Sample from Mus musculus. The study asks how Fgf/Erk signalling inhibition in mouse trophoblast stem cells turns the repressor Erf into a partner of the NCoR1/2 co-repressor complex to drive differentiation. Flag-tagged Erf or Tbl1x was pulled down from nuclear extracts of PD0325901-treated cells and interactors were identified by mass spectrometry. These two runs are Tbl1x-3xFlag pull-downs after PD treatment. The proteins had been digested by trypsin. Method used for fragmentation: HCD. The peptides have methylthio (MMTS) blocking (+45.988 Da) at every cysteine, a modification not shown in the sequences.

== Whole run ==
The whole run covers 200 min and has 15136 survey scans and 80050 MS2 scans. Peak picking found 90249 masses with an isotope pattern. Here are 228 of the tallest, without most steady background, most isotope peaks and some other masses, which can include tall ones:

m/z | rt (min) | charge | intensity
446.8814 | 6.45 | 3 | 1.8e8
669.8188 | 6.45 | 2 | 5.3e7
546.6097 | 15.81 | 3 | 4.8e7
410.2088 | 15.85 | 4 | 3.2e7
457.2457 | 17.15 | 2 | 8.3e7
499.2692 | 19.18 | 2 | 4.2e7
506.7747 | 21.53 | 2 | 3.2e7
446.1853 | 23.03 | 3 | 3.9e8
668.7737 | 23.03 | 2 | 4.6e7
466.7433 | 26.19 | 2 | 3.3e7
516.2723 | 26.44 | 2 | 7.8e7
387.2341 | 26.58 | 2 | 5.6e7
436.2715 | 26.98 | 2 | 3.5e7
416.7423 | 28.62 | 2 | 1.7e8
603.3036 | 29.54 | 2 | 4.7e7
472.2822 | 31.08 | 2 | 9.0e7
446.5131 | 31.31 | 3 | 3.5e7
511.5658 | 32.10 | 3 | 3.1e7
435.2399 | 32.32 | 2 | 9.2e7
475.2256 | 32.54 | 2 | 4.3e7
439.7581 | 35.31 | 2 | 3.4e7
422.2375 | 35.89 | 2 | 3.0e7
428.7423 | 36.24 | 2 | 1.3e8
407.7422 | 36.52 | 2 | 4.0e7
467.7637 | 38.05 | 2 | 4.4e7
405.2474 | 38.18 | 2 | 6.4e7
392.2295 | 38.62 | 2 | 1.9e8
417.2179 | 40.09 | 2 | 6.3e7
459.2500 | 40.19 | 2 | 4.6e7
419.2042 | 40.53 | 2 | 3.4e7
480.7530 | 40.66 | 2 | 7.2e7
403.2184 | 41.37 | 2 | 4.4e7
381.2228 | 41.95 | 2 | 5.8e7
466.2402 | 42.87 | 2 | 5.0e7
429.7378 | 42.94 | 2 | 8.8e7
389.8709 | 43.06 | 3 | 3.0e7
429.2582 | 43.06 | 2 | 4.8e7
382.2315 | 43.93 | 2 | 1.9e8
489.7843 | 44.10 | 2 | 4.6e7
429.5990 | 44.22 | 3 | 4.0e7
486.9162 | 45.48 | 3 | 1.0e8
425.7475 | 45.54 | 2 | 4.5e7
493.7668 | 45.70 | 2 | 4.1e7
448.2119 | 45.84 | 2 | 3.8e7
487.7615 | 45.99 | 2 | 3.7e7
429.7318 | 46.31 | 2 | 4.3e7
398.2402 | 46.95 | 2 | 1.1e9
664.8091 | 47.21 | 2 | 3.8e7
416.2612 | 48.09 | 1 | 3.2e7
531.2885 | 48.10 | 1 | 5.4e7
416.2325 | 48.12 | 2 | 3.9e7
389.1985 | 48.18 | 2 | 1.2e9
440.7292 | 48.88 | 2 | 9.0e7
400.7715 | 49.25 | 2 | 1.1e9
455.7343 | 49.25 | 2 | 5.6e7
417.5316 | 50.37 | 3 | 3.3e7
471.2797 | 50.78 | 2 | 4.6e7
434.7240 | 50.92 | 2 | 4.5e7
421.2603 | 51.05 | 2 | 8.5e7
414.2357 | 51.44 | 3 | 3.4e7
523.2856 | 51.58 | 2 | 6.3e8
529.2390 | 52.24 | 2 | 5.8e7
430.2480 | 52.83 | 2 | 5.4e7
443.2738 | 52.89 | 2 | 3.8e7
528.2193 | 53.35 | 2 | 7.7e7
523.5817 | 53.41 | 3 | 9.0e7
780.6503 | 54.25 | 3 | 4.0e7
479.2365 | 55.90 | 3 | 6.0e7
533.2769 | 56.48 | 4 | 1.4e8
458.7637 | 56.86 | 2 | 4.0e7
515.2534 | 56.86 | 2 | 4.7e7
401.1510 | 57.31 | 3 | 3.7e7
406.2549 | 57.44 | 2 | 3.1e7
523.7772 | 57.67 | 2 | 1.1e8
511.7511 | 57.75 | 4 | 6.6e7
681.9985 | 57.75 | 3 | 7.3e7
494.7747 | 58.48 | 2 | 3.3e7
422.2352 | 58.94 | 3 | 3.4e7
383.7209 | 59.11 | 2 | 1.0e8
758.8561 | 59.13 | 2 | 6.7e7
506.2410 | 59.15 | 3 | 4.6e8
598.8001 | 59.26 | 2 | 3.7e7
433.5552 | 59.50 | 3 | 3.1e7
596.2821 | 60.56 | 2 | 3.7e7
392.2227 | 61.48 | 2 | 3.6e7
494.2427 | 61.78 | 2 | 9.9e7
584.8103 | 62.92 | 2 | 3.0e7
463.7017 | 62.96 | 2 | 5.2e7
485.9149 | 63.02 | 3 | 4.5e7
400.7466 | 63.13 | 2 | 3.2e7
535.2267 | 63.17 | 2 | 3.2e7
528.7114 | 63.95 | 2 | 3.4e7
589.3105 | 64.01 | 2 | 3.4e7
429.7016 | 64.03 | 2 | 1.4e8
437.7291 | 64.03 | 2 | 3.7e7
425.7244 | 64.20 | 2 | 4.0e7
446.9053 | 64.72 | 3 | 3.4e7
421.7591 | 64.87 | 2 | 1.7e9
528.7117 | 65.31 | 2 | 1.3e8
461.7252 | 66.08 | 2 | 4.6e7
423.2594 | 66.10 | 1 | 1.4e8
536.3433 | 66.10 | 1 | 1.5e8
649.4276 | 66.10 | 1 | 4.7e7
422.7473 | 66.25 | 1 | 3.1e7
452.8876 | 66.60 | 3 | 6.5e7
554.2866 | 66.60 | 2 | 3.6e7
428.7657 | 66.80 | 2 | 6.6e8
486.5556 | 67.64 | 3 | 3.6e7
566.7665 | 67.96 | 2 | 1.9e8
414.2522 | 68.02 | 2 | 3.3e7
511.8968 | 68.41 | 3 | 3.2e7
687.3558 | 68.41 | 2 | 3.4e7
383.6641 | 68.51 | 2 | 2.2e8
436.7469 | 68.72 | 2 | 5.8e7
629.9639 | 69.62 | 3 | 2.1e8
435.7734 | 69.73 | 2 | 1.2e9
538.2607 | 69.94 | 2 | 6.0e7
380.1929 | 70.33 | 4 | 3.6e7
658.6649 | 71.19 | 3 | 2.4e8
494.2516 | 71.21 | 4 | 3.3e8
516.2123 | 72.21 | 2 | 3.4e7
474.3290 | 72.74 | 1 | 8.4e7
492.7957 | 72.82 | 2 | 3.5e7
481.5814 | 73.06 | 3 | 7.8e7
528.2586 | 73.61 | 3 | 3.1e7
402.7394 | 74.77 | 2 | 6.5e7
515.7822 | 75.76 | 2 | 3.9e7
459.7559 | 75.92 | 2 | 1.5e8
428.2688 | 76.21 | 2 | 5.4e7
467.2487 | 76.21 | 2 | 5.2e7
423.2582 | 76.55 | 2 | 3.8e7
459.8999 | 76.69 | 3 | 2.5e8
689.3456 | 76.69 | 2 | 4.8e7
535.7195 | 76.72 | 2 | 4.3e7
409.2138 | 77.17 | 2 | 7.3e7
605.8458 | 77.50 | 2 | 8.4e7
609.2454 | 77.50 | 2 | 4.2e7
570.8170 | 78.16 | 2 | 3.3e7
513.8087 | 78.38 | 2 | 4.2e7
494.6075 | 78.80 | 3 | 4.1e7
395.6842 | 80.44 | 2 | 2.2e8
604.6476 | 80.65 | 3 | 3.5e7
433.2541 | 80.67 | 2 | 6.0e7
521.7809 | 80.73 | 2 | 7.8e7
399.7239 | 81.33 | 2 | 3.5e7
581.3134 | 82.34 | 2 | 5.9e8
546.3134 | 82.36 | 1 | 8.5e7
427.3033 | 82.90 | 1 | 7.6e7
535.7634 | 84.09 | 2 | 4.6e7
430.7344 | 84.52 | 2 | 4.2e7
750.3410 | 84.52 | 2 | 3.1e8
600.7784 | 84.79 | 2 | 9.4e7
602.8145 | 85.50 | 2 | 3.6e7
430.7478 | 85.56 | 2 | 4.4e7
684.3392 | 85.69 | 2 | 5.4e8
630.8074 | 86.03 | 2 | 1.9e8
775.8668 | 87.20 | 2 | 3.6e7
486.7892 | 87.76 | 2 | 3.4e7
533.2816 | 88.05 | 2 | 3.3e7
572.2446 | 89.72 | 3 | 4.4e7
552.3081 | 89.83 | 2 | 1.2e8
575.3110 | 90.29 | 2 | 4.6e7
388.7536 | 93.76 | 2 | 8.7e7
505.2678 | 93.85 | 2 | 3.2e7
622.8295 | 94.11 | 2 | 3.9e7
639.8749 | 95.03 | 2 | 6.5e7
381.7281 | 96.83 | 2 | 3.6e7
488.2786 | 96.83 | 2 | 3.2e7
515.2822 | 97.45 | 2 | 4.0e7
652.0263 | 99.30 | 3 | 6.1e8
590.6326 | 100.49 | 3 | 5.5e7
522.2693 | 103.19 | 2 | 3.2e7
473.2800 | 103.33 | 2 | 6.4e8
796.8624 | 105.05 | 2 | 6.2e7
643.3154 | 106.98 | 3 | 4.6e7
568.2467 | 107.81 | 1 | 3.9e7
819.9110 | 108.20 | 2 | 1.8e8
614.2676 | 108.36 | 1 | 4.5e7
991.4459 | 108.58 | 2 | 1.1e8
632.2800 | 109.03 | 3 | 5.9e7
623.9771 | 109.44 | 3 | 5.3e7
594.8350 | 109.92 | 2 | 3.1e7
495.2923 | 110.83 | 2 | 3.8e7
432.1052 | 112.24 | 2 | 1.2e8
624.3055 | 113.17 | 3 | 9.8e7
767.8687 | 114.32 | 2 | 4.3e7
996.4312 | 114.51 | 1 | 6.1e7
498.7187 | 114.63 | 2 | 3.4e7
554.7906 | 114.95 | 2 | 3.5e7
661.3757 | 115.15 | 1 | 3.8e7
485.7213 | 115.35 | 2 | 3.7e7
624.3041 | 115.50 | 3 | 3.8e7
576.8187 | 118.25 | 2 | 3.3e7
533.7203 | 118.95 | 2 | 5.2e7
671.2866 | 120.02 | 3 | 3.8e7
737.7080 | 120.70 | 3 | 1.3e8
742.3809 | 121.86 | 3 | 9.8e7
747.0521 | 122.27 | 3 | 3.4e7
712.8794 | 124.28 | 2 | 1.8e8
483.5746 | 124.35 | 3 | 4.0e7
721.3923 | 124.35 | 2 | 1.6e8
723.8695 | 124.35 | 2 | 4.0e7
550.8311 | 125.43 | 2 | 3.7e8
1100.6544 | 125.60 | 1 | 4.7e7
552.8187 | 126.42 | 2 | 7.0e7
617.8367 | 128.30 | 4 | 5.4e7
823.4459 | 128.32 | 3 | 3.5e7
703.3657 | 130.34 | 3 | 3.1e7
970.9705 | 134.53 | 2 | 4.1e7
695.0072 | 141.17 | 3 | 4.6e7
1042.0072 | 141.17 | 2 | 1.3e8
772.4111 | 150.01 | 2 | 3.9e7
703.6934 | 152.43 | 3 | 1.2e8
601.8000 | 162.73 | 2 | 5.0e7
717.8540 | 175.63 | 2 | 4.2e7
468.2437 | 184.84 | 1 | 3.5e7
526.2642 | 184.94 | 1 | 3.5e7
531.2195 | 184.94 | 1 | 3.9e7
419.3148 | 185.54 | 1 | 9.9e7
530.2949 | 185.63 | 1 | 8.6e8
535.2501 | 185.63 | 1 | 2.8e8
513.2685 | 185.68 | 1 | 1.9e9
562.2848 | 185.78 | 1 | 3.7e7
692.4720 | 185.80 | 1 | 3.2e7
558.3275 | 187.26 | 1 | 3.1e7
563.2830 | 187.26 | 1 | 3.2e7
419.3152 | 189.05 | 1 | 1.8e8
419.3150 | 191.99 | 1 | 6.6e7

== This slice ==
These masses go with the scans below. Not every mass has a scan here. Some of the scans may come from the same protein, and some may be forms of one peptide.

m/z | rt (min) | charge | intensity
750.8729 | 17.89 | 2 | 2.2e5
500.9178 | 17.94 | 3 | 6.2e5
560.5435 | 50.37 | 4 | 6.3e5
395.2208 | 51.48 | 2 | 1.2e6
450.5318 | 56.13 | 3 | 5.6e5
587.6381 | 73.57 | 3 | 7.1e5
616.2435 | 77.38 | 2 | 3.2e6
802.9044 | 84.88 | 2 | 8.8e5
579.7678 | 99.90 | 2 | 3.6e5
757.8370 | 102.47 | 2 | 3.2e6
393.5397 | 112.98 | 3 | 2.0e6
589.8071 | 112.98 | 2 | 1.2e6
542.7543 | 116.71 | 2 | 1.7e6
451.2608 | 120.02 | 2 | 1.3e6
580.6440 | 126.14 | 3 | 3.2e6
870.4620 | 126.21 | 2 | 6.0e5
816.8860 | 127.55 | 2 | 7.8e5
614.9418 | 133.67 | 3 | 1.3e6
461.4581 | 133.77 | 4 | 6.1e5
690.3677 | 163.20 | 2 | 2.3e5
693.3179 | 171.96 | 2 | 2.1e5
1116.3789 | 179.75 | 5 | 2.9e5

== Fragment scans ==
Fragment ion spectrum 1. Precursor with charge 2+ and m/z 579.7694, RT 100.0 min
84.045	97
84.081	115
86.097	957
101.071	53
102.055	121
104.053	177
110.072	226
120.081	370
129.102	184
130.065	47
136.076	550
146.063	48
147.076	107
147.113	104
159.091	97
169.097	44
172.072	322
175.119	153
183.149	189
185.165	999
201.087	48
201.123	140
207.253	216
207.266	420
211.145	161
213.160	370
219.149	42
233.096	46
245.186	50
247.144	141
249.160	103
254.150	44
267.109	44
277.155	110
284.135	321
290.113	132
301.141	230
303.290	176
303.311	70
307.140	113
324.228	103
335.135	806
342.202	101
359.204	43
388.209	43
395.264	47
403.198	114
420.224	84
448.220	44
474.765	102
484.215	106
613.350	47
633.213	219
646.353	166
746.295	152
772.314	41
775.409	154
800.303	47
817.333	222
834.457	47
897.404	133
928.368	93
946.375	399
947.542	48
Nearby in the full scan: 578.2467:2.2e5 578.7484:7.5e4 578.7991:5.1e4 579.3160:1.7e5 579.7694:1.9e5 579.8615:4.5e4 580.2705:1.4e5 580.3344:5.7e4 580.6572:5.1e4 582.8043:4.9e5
Sequence: LVEALCAEHQ (secure, 99%)
Protein: Small ribosomal subunit protein eS12 (Rps12, P63323)
Fragment ions: 147.076: y1 +Q, 284.135: y2 +H, 484.215: y4 +AE, 633.213: y5 +C, 746.295: y6 +L, 817.333: y7 +A, 946.375: y8 +E, 213.160: b2 +LV, 342.202: b3 +E, 267.109: y2-17, 800.303: y7-17, 928.368: y8-18, 185.165: a2, 84.045: immonium E-18, 86.097: immonium L/I, 101.071: immonium Q, 102.055: immonium E, 110.072: immonium H

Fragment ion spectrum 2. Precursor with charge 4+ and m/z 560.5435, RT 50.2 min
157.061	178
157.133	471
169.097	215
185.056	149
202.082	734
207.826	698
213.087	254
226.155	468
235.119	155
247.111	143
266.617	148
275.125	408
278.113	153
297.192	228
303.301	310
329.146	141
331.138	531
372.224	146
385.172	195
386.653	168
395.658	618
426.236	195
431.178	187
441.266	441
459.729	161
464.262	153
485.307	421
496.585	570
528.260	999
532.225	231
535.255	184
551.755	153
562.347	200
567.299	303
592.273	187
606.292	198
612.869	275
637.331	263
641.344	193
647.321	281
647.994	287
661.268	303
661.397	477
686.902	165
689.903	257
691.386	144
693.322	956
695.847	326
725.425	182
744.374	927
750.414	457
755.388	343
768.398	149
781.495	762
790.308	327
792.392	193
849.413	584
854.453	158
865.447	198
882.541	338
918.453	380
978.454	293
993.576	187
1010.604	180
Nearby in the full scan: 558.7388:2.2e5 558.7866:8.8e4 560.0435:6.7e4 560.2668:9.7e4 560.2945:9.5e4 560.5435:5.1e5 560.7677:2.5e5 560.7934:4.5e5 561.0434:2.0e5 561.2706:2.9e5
Sequence: HHQEEEAGPTLQTPAKPQLK (secure, 99%)
Protein: INO80 complex subunit B (Ino80b, Q99PT3)
Fragment ions: 485.307: y4, 781.495: y7 +PAK, 882.541: y8 +T, 1010.604: y9 +Q, 562.347: y10^2+ +L, 612.869: y11^2+ +T, 661.397: y12^2+ +P, 441.266: y12^3+, 689.903: y13^2+ +G, 725.425: y14^2+ +A, 275.125: b2 +HH, 532.225: b4 +QE, 266.617: b4^2+, 661.268: b5 +E, 331.138: b5^2+, 790.308: b6 +E, 395.658: b6^2+, 431.178: b7^2+ +A, 993.576: y9-17, 385.172: b3-18, 386.653: b6-18^2+, 297.192: internal PAK
Likely interfering peptide: AAEGVSAADMAK (2+, m/z 560.77): 329.146: b4, 535.255: y5, 606.292: y6, 693.322: y7, 792.392: y8, 849.413: y9, 978.454: y10

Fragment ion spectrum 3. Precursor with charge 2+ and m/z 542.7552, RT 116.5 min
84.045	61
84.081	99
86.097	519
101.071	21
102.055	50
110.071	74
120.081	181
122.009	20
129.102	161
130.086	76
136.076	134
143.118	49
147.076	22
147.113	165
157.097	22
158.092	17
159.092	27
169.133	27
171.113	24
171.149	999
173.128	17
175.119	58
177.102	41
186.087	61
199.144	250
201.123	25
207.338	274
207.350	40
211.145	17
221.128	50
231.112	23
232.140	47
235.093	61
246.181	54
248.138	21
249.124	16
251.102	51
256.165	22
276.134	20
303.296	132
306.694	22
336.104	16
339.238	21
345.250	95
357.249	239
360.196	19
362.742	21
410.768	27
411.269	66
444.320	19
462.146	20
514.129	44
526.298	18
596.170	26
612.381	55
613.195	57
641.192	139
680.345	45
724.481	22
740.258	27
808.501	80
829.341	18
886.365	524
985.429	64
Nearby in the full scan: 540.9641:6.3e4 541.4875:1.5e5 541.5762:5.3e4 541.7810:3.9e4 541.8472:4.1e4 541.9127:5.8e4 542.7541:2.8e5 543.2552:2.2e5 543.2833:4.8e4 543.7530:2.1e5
Sequence: VVGCSCVVVK (secure, 99%)
Protein: Small ribosomal subunit protein eS12 (Rps12, P63323)
Fragment ions: 147.113: y1 +K, 246.181: y2 +V, 345.250: y3 +V, 444.320: y4 +V, 680.345: y6 +SC, 829.341: y7 +C, 886.365: y8 +G, 985.429: y9 +V, 199.144: b2 +VV, 256.165: b3 +G, 641.192: b6 +CSC, 740.258: b7 +V, 129.102: y1-18, 130.086: y1-17, 171.149: a2, 613.195: a6, 157.097: internal VG, 336.104: internal SCV, 84.081: immonium K-17

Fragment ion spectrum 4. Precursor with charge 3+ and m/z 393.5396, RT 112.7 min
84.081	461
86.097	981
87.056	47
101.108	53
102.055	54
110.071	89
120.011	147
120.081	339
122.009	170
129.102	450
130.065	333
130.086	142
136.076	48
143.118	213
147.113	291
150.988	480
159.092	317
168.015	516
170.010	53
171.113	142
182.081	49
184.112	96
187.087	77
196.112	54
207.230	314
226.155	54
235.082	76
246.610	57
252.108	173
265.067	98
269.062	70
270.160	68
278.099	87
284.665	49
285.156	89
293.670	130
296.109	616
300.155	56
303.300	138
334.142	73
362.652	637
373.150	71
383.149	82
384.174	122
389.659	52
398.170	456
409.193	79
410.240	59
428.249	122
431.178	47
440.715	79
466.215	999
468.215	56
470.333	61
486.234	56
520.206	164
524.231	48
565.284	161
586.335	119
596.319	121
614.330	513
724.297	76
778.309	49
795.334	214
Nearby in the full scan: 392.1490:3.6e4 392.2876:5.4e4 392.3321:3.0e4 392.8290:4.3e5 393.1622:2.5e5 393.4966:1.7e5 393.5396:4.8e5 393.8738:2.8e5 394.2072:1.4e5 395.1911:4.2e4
Sequence: KLGEWVGLCK (secure, 99%)
Protein: Small ribosomal subunit protein eS12 (Rps12, P63323)
Fragment ions: 147.113: y1 +K, 296.109: y2 +C, 409.193: y3 +L, 466.215: y4 +G, 565.284: y5 +V, 428.249: b4, 614.330: b5 +W, 129.102: y1-18, 130.086: y1-17, 278.099: y2-18, 410.240: b4-18, 596.319: b5-18, 101.108: a1, 586.335: a5, 300.155: internal LGE, 373.150: internal GEW, 486.234: internal LGEW, 84.081: immonium K-17, 86.097: immonium L/I, 102.055: immonium E, 159.092: immonium W

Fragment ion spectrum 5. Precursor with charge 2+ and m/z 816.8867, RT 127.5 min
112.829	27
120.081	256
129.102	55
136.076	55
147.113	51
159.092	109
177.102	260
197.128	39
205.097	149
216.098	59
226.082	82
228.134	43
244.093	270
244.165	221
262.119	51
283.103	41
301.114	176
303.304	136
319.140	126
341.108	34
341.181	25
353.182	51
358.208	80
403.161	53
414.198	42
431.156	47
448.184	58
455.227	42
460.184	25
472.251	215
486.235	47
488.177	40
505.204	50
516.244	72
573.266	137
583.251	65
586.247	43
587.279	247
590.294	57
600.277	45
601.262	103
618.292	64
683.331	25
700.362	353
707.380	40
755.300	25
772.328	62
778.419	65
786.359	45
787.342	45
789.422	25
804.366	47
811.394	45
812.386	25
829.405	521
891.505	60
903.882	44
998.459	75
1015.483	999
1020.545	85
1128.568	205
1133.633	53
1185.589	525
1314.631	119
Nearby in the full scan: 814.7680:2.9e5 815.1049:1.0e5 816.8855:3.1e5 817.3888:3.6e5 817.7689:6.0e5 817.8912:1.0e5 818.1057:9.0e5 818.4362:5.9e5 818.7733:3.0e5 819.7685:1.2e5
Sequence: GFNEGLWEIDNNPK (secure, 99%)
Protein: PC4 and SFRS1-interacting protein (Psip1, Q99JF8)
Fragment ions: 147.113: y1 +K, 244.165: y2 +P, 358.208: y3 +N, 472.251: y4 +N, 587.279: y5 +D, 700.362: y6 +I, 829.405: y7 +E, 1015.483: y8 +W, 1128.568: y9 +L, 1185.589: y10 +G, 1314.631: y11 +E, 205.097: b2 +GF, 319.140: b3 +N, 448.184: b4 +E, 505.204: b5 +G, 618.292: b6 +L, 804.366: b7 +W, 129.102: y1-18, 341.181: y3-17, 455.227: y4-17, 683.331: y6-17, 811.394: y7-18, 812.386: y7-17, 998.459: y8-17, 431.156: b4-17, 488.177: b5-17, 600.277: b6-18, 601.262: b6-17, 786.359: b7-18, 787.342: b7-17, 177.102: a2, 590.294: a6, 216.098: internal NE-28, 226.082: internal NE-18, 244.093: internal NE, 262.119: internal FN, 283.103: internal NEG-18, 301.114: internal NEG, 414.198: internal NEGL, 486.235: internal EGLW, 120.081: immonium F, 159.092: immonium W

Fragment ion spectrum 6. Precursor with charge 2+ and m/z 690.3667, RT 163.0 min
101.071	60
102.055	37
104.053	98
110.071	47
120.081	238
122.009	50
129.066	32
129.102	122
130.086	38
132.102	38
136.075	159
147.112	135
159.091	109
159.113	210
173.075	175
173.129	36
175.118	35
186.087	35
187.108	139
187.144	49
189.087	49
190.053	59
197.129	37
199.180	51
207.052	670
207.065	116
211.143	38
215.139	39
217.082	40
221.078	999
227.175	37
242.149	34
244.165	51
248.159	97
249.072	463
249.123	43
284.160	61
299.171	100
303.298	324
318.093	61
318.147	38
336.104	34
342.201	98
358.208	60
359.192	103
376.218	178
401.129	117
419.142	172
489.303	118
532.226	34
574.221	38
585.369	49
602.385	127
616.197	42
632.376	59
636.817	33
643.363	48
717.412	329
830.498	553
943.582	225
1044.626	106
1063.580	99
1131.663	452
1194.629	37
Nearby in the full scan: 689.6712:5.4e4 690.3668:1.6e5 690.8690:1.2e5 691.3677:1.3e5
Sequence: CVSTLLDLIQTK (secure, 99%)
Protein: AP-2 complex subunit beta (Ap2b1, Q9DBG3) (or a close relative)
Fragment ions: 147.112: y1 +K, 248.159: y2 +T, 376.218: y3 +Q, 489.303: y4 +I, 602.385: y5 +L, 717.412: y6 +D, 830.498: y7 +L, 943.582: y8 +L, 1044.626: y9 +T, 1131.663: y10 +S, 249.072: b2 +CV, 336.104: b3 +S, 129.102: y1-18, 130.086: y1-17, 358.208: y3-18, 359.192: y3-17, 318.093: b3-18, 419.142: b4-18, 532.226: b5-18, 122.009: a1, 221.078: a2, 159.113: internal VS-28, 187.108: internal VS, 187.144: internal TL-28, 189.087: internal ST, 197.129: internal TL-18, 199.180: internal LL-28, 215.139: internal TL, 227.175: internal LL, 242.149: internal IQ, 342.201: internal LLD, 101.071: immonium Q

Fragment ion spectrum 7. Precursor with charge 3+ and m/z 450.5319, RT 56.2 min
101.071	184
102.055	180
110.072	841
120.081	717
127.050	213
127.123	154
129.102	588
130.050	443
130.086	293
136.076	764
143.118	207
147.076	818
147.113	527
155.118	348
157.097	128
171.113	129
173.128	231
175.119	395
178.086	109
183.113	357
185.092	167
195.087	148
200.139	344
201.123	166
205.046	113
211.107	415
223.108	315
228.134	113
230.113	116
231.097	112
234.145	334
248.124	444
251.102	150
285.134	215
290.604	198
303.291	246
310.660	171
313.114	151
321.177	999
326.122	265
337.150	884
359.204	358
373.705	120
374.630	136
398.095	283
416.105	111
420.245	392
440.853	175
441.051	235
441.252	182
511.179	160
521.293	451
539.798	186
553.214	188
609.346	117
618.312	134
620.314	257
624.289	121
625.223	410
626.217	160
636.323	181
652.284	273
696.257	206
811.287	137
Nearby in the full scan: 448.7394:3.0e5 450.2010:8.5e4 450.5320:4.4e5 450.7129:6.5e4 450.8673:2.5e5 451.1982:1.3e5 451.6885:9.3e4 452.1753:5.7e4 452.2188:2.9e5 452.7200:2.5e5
Sequence: ECHLNADTVSSK (secure, 99%)
Protein: AP-2 complex subunit beta (Ap2b1, Q9DBG3)
Fragment ions: 147.113: y1 +K, 234.145: y2 +S, 321.177: y3 +S, 420.245: y4 +V, 521.293: y5 +T, 636.323: y6 +D, 416.105: b3 +ECH, 129.102: y1-18, 130.086: y1-17, 618.312: y6-18, 398.095: b3-18, 511.179: b4-18, 625.223: b5-18, 313.114: b5-18^2+, 696.257: b6-18, 811.287: b7-18, 102.055: a1, 110.072: immonium H

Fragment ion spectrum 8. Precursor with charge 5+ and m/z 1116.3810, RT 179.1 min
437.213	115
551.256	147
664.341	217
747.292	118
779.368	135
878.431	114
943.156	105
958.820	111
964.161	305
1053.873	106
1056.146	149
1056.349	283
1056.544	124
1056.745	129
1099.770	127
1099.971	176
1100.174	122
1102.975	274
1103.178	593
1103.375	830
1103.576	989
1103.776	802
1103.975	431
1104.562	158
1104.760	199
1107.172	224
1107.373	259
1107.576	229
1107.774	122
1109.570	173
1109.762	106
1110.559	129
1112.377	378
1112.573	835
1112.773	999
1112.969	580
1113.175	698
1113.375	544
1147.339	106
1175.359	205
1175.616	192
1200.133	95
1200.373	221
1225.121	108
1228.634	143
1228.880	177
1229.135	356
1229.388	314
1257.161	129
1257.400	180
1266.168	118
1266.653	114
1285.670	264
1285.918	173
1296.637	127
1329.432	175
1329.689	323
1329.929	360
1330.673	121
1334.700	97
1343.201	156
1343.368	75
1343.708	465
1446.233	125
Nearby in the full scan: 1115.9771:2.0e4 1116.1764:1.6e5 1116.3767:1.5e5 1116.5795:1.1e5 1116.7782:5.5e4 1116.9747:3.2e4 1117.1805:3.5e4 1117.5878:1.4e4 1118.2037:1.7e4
Sequence: not identified

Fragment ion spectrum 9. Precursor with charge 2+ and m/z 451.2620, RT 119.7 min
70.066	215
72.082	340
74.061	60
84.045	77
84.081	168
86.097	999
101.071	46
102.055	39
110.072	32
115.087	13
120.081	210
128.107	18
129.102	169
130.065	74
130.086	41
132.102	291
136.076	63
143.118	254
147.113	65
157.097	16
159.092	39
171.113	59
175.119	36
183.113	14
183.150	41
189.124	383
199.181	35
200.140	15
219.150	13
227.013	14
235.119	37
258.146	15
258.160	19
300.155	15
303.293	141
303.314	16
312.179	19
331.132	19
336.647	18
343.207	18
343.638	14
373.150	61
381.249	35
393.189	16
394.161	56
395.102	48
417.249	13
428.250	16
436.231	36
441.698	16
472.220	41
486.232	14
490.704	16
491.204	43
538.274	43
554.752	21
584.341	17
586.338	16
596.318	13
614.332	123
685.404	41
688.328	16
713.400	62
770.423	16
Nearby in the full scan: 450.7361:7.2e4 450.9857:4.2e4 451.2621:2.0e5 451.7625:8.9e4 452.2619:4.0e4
Against scan 4, this peptide measures about 277.09 Da lighter. The peaks in common include that scan's b4 and b5. Moved by the same mass: scan 4's y3 to 132.102 (y1 here), y4 to 189.124 (y2 here).
Sequence: KLGEWVGL (probable, 95%)
Protein: Small ribosomal subunit protein eS12 (Rps12, P63323)
Fragment ions: 132.102: y1 +L, 189.124: y2 +G, 428.250: b4, 614.332: b5 +W, 713.400: b6 +V, 770.423: b7 +G, 171.113: y2-18, 596.318: b5-18, 586.338: a5, 685.404: a6, 129.102: internal VG-28, 157.097: internal VG, 300.155: internal LGE, 373.150: internal GEW, 472.220: internal GEWV, 486.232: internal LGEW, 72.082: immonium V, 84.045: immonium E-18, 84.081: immonium K-17, 86.097: immonium L/I, 102.055: immonium E, 159.092: immonium W

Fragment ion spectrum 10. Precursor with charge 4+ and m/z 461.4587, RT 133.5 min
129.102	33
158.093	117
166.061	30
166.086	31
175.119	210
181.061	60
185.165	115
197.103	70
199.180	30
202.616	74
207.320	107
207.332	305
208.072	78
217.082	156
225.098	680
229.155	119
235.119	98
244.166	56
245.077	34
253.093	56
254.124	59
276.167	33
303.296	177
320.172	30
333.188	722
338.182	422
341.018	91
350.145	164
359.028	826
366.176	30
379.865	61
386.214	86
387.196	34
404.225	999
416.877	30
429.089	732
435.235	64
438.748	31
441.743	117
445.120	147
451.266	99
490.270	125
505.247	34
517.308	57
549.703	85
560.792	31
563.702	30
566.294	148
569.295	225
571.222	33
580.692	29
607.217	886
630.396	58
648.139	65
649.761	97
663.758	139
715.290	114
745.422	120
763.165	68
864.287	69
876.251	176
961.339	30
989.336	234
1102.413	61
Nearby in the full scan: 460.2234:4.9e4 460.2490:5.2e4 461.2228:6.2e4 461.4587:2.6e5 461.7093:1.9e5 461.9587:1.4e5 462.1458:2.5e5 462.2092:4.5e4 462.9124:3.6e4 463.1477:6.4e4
Sequence: SHLLDCCPHDILAGTR (secure, 99%)
Protein: Putative RNA-binding protein Luc7-like 1 (Luc7l, Q9CYI4)
Fragment ions: 175.119: y1 +R, 276.167: y2 +T, 333.188: y3 +G, 404.225: y4 +A, 202.616: y4^2+, 517.308: y5 +L, 630.396: y6 +I, 745.422: y7 +D, 441.743: y8^2+ +H, 490.270: y9^2+ +P, 225.098: b2 +SH, 338.182: b3 +L, 451.266: b4 +L, 566.294: b5 +D, 715.290: b6 +C, 864.287: b7 +C, 961.339: b8 +P, 549.703: b9^2+ +H, 607.217: b10^2+ +D, 663.758: b11^2+ +I, 158.093: y1-17, 386.214: y4-18, 387.196: y4-17, 320.172: b3-18, 197.103: a2, 235.119: internal PH, 253.093: internal HD, 350.145: internal PHD, 366.176: internal HDI

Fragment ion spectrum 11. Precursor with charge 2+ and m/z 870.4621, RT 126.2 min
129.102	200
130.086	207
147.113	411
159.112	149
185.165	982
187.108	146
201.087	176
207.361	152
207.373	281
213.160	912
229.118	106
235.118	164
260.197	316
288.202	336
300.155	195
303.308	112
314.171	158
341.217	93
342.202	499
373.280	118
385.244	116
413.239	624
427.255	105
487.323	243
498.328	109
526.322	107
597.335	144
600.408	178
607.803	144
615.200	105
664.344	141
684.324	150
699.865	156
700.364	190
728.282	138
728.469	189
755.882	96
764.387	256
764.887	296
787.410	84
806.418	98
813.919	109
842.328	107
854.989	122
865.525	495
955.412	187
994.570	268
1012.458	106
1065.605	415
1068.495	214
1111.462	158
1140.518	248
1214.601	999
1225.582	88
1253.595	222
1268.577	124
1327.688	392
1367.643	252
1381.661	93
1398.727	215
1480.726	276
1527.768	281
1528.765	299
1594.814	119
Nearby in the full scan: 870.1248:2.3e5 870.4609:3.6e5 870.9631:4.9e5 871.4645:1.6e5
Compared with scan 1, the neutral mass is about 581.39 Da heavier. Shared peaks include that scan's b2 and b3. Moved by the same mass: scan 1's y1 to 728.469 (y6 here), y2 to 865.525 (y7 here), y4 to 1065.605 (y9 here), y5 to 1214.601 (y10 here), y6 to 1327.688 (y11 here).
Sequence: LVEALCAEHQINLIK (secure, 99%)
Protein: Small ribosomal subunit protein eS12 (Rps12, P63323)
Fragment ions: 147.113: y1 +K, 260.197: y2 +I, 373.280: y3 +L, 487.323: y4 +N, 600.408: y5 +I, 728.469: y6 +Q, 865.525: y7 +H, 994.570: y8 +E, 1065.605: y9 +A, 1214.601: y10 +C, 607.803: y10^2+, 1327.688: y11 +L, 664.344: y11^2+, 1398.727: y12 +A, 699.865: y12^2+, 1527.768: y13 +E, 764.387: y13^2+, 813.919: y14^2+ +V, 213.160: b2 +LV, 342.202: b3 +E, 413.239: b4 +A, 526.322: b5 +L, 1012.458: b9, 1140.518: b10 +Q, 1253.595: b11 +I, 1367.643: b12 +N, 684.324: b12^2+, 1480.726: b13 +L, 129.102: y1-18, 130.086: y1-17, 185.165: a2, 385.244: a4, 498.328: a5, 201.087: internal EA, 229.118: internal VE, 300.155: internal VEA, 314.171: internal EAL, 341.217: internal INL, 700.364: y12^2+ iso1, 764.887: y13^2+ iso1, 1528.765: y13 iso1

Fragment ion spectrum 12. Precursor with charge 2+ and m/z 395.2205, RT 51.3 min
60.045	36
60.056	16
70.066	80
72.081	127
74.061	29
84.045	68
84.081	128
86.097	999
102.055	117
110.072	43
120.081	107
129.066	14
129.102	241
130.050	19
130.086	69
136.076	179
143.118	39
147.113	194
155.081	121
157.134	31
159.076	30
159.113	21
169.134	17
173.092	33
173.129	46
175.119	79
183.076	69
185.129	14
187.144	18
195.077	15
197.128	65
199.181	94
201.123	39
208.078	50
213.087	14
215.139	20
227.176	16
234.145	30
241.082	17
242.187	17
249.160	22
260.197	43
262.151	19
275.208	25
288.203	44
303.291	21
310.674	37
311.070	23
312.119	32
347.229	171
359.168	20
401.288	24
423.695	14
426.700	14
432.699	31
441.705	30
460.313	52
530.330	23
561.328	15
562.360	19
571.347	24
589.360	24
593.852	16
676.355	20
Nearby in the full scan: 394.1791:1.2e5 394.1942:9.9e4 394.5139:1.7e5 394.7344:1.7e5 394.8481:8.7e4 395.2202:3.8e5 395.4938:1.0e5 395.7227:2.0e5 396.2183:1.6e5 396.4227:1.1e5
Sequence: EAEISLK (secure, 98%)
Protein: PC4 and SFRS1-interacting protein (Psip1, Q99JF8)
Fragment ions: 147.113: y1 +K, 260.197: y2 +L, 347.229: y3 +S, 460.313: y4 +I, 589.360: y5 +E, 129.102: y1-18, 130.086: y1-17, 242.187: y2-18, 571.347: y5-18, 183.076: b2-18, 312.119: b3-18, 102.055: a1, 173.092: a2, 173.129: internal IS-28, 201.123: internal IS, 60.045: immonium S, 84.045: immonium E-18, 84.081: immonium K-17, 86.097: immonium L/I

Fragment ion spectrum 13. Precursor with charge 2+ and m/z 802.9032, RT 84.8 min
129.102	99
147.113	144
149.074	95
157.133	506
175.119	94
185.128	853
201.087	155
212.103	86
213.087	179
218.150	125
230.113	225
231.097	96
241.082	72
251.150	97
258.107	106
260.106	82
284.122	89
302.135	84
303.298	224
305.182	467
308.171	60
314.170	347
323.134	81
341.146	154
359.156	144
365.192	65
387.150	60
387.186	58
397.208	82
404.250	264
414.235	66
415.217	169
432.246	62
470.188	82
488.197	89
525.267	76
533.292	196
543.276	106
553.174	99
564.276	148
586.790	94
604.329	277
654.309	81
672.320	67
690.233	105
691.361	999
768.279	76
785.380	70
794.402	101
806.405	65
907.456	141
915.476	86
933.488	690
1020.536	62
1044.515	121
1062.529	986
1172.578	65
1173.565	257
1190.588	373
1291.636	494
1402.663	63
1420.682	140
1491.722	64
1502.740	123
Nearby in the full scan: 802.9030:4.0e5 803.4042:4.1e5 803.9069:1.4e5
Sequence: LAETQEEISAEVSAK (secure, 99%)
Protein: Putative RNA-binding protein Luc7-like 1 (Luc7l, Q9CYI4)
Fragment ions: 147.113: y1 +K, 218.150: y2 +A, 305.182: y3 +S, 404.250: y4 +V, 533.292: y5 +E, 604.329: y6 +A, 691.361: y7 +S, 933.488: y9 +EI, 1062.529: y10 +E, 1190.588: y11 +Q, 1291.636: y12 +T, 1420.682: y13 +E, 1491.722: y14 +A, 185.128: b2 +LA, 314.170: b3 +E, 415.217: b4 +T, 543.276: b5 +Q, 672.320: b6 +E, 129.102: y1-18, 915.476: y9-18, 1044.515: y10-18, 1172.578: y11-18, 1173.565: y11-17, 586.790: y11-18^2+, 1402.663: y13-18, 397.208: b4-18, 525.267: b5-18, 654.309: b6-18, 157.133: a2, 201.087: internal AE, 212.103: internal TQ-18, 213.087: internal ET-18, 230.113: internal TQ, 231.097: internal ET, 258.107: internal QE, 284.122: internal AET-18, 302.135: internal AET, 341.146: internal ETQ-18, 359.156: internal ETQ, 387.150: internal QEE, 387.186: internal SAEV, 488.197: internal ETQE

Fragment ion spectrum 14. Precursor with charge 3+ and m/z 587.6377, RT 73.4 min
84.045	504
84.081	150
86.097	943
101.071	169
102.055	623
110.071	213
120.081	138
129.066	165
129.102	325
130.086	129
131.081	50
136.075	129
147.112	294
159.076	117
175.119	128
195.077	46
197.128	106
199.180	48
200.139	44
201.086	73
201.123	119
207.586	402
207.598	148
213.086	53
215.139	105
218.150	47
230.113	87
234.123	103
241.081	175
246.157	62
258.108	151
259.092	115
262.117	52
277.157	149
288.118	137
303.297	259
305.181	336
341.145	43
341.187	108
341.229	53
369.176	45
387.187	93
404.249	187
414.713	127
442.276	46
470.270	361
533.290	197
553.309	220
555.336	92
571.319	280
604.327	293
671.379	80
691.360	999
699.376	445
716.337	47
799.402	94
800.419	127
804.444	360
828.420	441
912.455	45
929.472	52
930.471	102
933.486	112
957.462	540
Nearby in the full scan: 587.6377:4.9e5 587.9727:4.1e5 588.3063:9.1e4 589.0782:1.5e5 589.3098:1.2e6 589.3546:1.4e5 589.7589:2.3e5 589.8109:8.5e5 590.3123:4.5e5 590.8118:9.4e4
Compared with scan 13, this peptide measures about 156.10 Da heavier. The peaks in common include that scan's y1, y2, y3, y4, y5, y6, y7 and y9. Moved by the same mass: scan 13's b2 to 341.229 (b3 here), b3 to 470.270 (b4 here), b4 to 571.319 (b5 here), b5 to 699.376 (b6 here), b6 to 828.420 (b7 here).
Sequence: RLAETQEEISAEVSAK (secure, 99%)
Protein: Putative RNA-binding protein Luc7-like 1 (Luc7l, Q9CYI4)
Fragment ions: 147.112: y1 +K, 218.150: y2 +A, 305.181: y3 +S, 404.249: y4 +V, 533.290: y5 +E, 604.327: y6 +A, 691.360: y7 +S, 804.444: y8 +I, 933.486: y9 +E, 341.229: b3 +RLA, 470.270: b4 +E, 571.319: b5 +T, 699.376: b6 +Q, 828.420: b7 +E, 414.713: b7^2+, 957.462: b8 +E, 129.102: y1-18, 130.086: y1-17, 200.139: y2-18, 201.123: y2-17, 553.309: b5-18, 277.157: b5-18^2+, 341.187: b6-18^2+, 442.276: a4, 671.379: a6, 800.419: a7, 929.472: a8, 131.081: internal SA-28, 159.076: internal SA, 201.086: internal AE, 230.113: internal TQ, 241.081: internal EE-18, 258.108: internal QE, 259.092: internal EE, 288.118: internal SAE, 387.187: internal SAEV, 84.045: immonium E-18, 84.081: immonium K-17, 86.097: immonium L/I, 101.071: immonium Q, 102.055: immonium E

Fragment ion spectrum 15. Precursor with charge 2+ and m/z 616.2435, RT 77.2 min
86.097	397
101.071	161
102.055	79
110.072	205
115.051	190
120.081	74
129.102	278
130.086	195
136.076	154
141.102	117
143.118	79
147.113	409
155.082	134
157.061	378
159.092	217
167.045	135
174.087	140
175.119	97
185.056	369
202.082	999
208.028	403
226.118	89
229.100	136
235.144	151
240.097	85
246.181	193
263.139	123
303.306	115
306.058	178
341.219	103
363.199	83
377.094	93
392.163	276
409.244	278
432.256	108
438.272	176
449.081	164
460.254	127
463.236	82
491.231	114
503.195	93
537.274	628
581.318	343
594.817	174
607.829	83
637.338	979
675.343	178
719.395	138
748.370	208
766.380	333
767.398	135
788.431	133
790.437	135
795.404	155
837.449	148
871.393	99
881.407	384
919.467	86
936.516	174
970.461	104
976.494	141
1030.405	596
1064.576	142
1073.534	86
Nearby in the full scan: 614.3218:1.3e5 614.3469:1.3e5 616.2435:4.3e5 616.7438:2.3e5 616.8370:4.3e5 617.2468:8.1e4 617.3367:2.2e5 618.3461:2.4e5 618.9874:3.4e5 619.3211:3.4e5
Sequence: SNCDEPMYVK (secure, 99%)
Protein: Small ribosomal subunit protein eS12 (Rps12, P63323)
Fragment ions: 147.113: y1 +K, 246.181: y2 +V, 409.244: y3 +Y, 637.338: y5 +PM, 766.380: y6 +E, 881.407: y7 +D, 1030.405: y8 +C, 202.082: b2 +SN, 129.102: y1-18, 130.086: y1-17, 748.370: y6-18, 185.056: b2-17, 449.081: b4-17, 174.087: a2, 392.163: internal PMY, 491.231: internal PMYV, 102.055: immonium E, 136.076: immonium Y

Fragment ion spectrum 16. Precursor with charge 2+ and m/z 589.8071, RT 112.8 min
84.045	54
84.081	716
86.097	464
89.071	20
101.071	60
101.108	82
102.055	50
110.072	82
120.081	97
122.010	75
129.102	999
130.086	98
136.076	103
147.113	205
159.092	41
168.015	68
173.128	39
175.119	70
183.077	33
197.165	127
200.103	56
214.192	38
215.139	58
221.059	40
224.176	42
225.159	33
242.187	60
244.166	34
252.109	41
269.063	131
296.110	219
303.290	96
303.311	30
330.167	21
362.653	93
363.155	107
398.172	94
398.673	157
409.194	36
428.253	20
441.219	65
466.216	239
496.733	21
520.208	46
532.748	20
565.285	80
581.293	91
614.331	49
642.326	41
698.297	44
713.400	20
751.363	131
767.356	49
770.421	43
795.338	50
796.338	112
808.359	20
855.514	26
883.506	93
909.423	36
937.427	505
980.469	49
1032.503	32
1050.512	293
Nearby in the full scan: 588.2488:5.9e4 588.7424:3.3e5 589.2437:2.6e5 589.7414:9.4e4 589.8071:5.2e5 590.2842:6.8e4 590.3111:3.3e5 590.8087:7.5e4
The same neutral mass as scan 4, at another charge and at about the same time. Recurring here: scan 4's b4, b5, y1, y2, y3, y4 and y5.
Sequence: KLGEWVGLCK (secure, 99%)
Protein: Small ribosomal subunit protein eS12 (Rps12, P63323)
Fragment ions: 147.113: y1 +K, 296.110: y2 +C, 409.194: y3 +L, 466.216: y4 +G, 565.285: y5 +V, 751.363: y6 +W, 937.427: y8 +GE, 1050.512: y9 +L, 242.187: b2 +KL, 428.253: b4 +GE, 614.331: b5 +W, 713.400: b6 +V, 770.421: b7 +G, 883.506: b8 +L, 1032.503: b9 +C, 129.102: y1-18, 130.086: y1-17, 224.176: b2-18, 225.159: b2-17, 101.108: a1, 214.192: a2, 855.514: a8, 581.293: parent-17^2+, 84.045: immonium E-18, 84.081: immonium K-17, 86.097: immonium L/I, 102.055: immonium E, 159.092: immonium W

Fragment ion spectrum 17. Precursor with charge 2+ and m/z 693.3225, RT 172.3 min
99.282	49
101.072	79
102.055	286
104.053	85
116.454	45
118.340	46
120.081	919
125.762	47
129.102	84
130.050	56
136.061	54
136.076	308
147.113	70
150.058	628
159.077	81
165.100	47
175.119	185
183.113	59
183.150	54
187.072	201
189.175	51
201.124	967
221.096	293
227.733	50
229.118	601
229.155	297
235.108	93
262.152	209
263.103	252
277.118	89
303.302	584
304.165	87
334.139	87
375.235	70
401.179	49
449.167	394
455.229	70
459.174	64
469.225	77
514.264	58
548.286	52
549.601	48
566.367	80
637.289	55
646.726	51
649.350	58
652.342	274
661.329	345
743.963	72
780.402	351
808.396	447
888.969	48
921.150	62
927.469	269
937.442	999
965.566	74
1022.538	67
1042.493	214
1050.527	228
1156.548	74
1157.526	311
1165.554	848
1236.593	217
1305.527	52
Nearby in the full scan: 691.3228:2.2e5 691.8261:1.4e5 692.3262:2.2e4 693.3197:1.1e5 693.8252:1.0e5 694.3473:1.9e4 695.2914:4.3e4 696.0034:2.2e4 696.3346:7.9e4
Sequence: ERDLFFELDAM (secure, 98%)
Protein: Putative RNA-binding protein Luc7-like 1 (Luc7l, Q9CYI4)
Fragment ions: 150.058: y1 +M, 221.096: y2 +A, 401.179: b3 +ERD, 514.264: b4 +L, 661.329: b5 +F, 808.396: b6 +F, 937.442: b7 +E, 469.225: b7^2+, 1050.527: b8 +L, 1165.554: b9 +D, 1236.593: b10 +A, 102.055: a1, 780.402: a6, 1022.538: a8, 159.077: internal DA-28, 187.072: internal DA, 201.124: internal DL-28, 229.118: internal DL, 277.118: internal FE, 104.053: immonium M, 120.081: immonium F

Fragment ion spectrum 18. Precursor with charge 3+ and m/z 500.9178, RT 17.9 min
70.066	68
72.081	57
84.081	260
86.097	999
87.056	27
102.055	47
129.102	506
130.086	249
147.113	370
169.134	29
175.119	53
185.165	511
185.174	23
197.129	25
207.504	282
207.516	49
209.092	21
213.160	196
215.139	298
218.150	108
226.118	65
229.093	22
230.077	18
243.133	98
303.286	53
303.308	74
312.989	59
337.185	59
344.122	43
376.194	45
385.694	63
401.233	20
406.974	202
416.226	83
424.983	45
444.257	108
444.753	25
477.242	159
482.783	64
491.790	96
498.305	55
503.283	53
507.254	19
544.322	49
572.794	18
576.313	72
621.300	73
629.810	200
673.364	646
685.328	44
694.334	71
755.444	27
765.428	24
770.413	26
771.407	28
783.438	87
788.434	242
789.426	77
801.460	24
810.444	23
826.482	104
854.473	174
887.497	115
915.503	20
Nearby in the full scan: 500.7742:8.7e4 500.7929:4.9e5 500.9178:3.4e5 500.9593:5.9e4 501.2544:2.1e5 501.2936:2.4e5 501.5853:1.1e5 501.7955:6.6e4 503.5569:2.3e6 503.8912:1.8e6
Sequence: LENNDNKPVTNSR (secure, 99%)
Protein: YTH domain-containing family protein 1 (Ythdf1, P59326) (or a close relative)
Fragment ions: 175.119: y1 +R, 376.194: y3 +NS, 477.242: y4 +T, 576.313: y5 +V, 673.364: y6 +P, 337.185: y6^2+, 801.460: y7 +K, 401.233: y7^2+, 915.503: y8 +N, 572.794: y10^2+ +ND, 629.810: y11^2+ +N, 694.334: y12^2+ +E, 243.133: b2 +LE, 507.254: y9-17^2+, 621.300: y11-17^2+, 685.328: y12-18^2+, 215.139: a2, 344.122: internal NND, 70.066: immonium P, 72.081: immonium V, 84.081: immonium K-17, 86.097: immonium L/I, 87.056: immonium N, 102.055: immonium E

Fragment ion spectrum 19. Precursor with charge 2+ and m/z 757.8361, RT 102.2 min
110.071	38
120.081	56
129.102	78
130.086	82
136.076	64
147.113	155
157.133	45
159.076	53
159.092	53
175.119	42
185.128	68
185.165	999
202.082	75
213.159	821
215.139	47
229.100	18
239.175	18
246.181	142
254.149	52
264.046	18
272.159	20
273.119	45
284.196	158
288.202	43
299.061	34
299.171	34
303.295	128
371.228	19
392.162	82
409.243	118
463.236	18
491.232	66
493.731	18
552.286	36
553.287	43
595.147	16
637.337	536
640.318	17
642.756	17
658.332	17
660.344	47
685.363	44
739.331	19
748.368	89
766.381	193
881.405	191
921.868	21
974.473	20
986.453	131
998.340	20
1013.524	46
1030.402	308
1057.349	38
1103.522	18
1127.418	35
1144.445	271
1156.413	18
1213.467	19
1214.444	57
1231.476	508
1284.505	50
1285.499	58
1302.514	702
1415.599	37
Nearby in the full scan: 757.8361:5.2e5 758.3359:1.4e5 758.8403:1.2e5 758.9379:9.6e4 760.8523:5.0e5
Compared with scan 15, this peptide measures about 283.19 Da heavier. Recurring here: scan 15's y1, y2, y3, y5, y6, y7 and y8.
Sequence: VLASNCDEPMYVK (secure, 99%)
Protein: Small ribosomal subunit protein eS12 (Rps12, P63323)
Fragment ions: 147.113: y1 +K, 246.181: y2 +V, 409.243: y3 +Y, 637.337: y5 +PM, 766.381: y6 +E, 881.405: y7 +D, 1030.402: y8 +C, 1144.445: y9 +N, 1231.476: y10 +S, 1302.514: y11 +A, 1415.599: y12 +L, 213.159: b2 +VL, 284.196: b3 +A, 371.228: b4 +S, 129.102: y1-18, 130.086: y1-17, 748.368: y6-18, 1127.418: y9-17, 1213.467: y10-18, 1214.444: y10-17, 1284.505: y11-18, 642.756: y11-18^2+, 185.165: a2, 157.133: internal LA-28, 159.076: internal AS, 185.128: internal LA, 202.082: internal SN, 229.100: internal PM, 254.149: internal LAS-18, 264.046: internal NC, 272.159: internal LAS, 273.119: internal ASN, 392.162: internal PMY, 491.232: internal PMYV, 136.076: immonium Y, 1285.499: y11-18 iso1

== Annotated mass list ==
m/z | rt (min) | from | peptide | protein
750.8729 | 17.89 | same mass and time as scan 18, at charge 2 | LENNDNKPVTNSR | Ythdf1 (or a close relative)
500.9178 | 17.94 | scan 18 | LENNDNKPVTNSR | Ythdf1 (or a close relative)
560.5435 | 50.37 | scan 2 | HHQEEEAGPTLQTPAKPQLK | Ino80b
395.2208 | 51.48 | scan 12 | EAEISLK | Psip1
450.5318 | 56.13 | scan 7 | ECHLNADTVSSK | Ap2b1
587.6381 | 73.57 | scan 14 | RLAETQEEISAEVSAK | Luc7l
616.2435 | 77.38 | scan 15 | SNCDEPMYVK | Rps12
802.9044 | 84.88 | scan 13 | LAETQEEISAEVSAK | Luc7l
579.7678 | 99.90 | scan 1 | LVEALCAEHQ | Rps12
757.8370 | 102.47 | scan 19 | VLASNCDEPMYVK | Rps12
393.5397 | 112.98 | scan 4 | KLGEWVGLCK | Rps12
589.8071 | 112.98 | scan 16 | KLGEWVGLCK | Rps12
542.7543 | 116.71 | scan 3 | VVGCSCVVVK | Rps12
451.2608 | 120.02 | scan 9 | KLGEWVGL | Rps12
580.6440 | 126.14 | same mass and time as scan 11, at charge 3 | LVEALCAEHQINLIK | Rps12
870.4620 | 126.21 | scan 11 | LVEALCAEHQINLIK | Rps12
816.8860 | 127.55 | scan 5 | GFNEGLWEIDNNPK | Psip1
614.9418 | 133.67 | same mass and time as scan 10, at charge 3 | SHLLDCCPHDILAGTR | Luc7l
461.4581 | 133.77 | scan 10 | SHLLDCCPHDILAGTR | Luc7l
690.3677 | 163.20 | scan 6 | CVSTLLDLIQTK | Ap2b1 (or a close relative)
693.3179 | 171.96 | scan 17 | ERDLFFELDAM | Luc7l
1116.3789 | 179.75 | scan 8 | unassigned | -

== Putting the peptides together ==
- Scans 1, 3, 4, 9, 11, 15, 16 and 19: 7 peptides of Small ribosomal subunit protein eS12 (Rps12, P63323). These scans cover residues 51-78, 84-93 and 103-112 of its 132 residues.
- Scans 5 and 12: 2 peptides of PC4 and SFRS1-interacting protein (Psip1, Q99JF8). These scans cover residues 76-89 and 516-522 of its 528 residues.
- Scans 6 and 7: 2 peptides of AP-2 complex subunit beta (Ap2b1, Q9DBG3). These scans cover residues 391-402 and 856-867 of its 937 residues. 1 of the peptides could also come from a close relative.
- Scans 10, 13, 14 and 17: 4 peptides of Putative RNA-binding protein Luc7-like 1 (Luc7l, Q9CYI4). These scans cover residues 38-53, 77-87 and 107-122 of its 371 residues.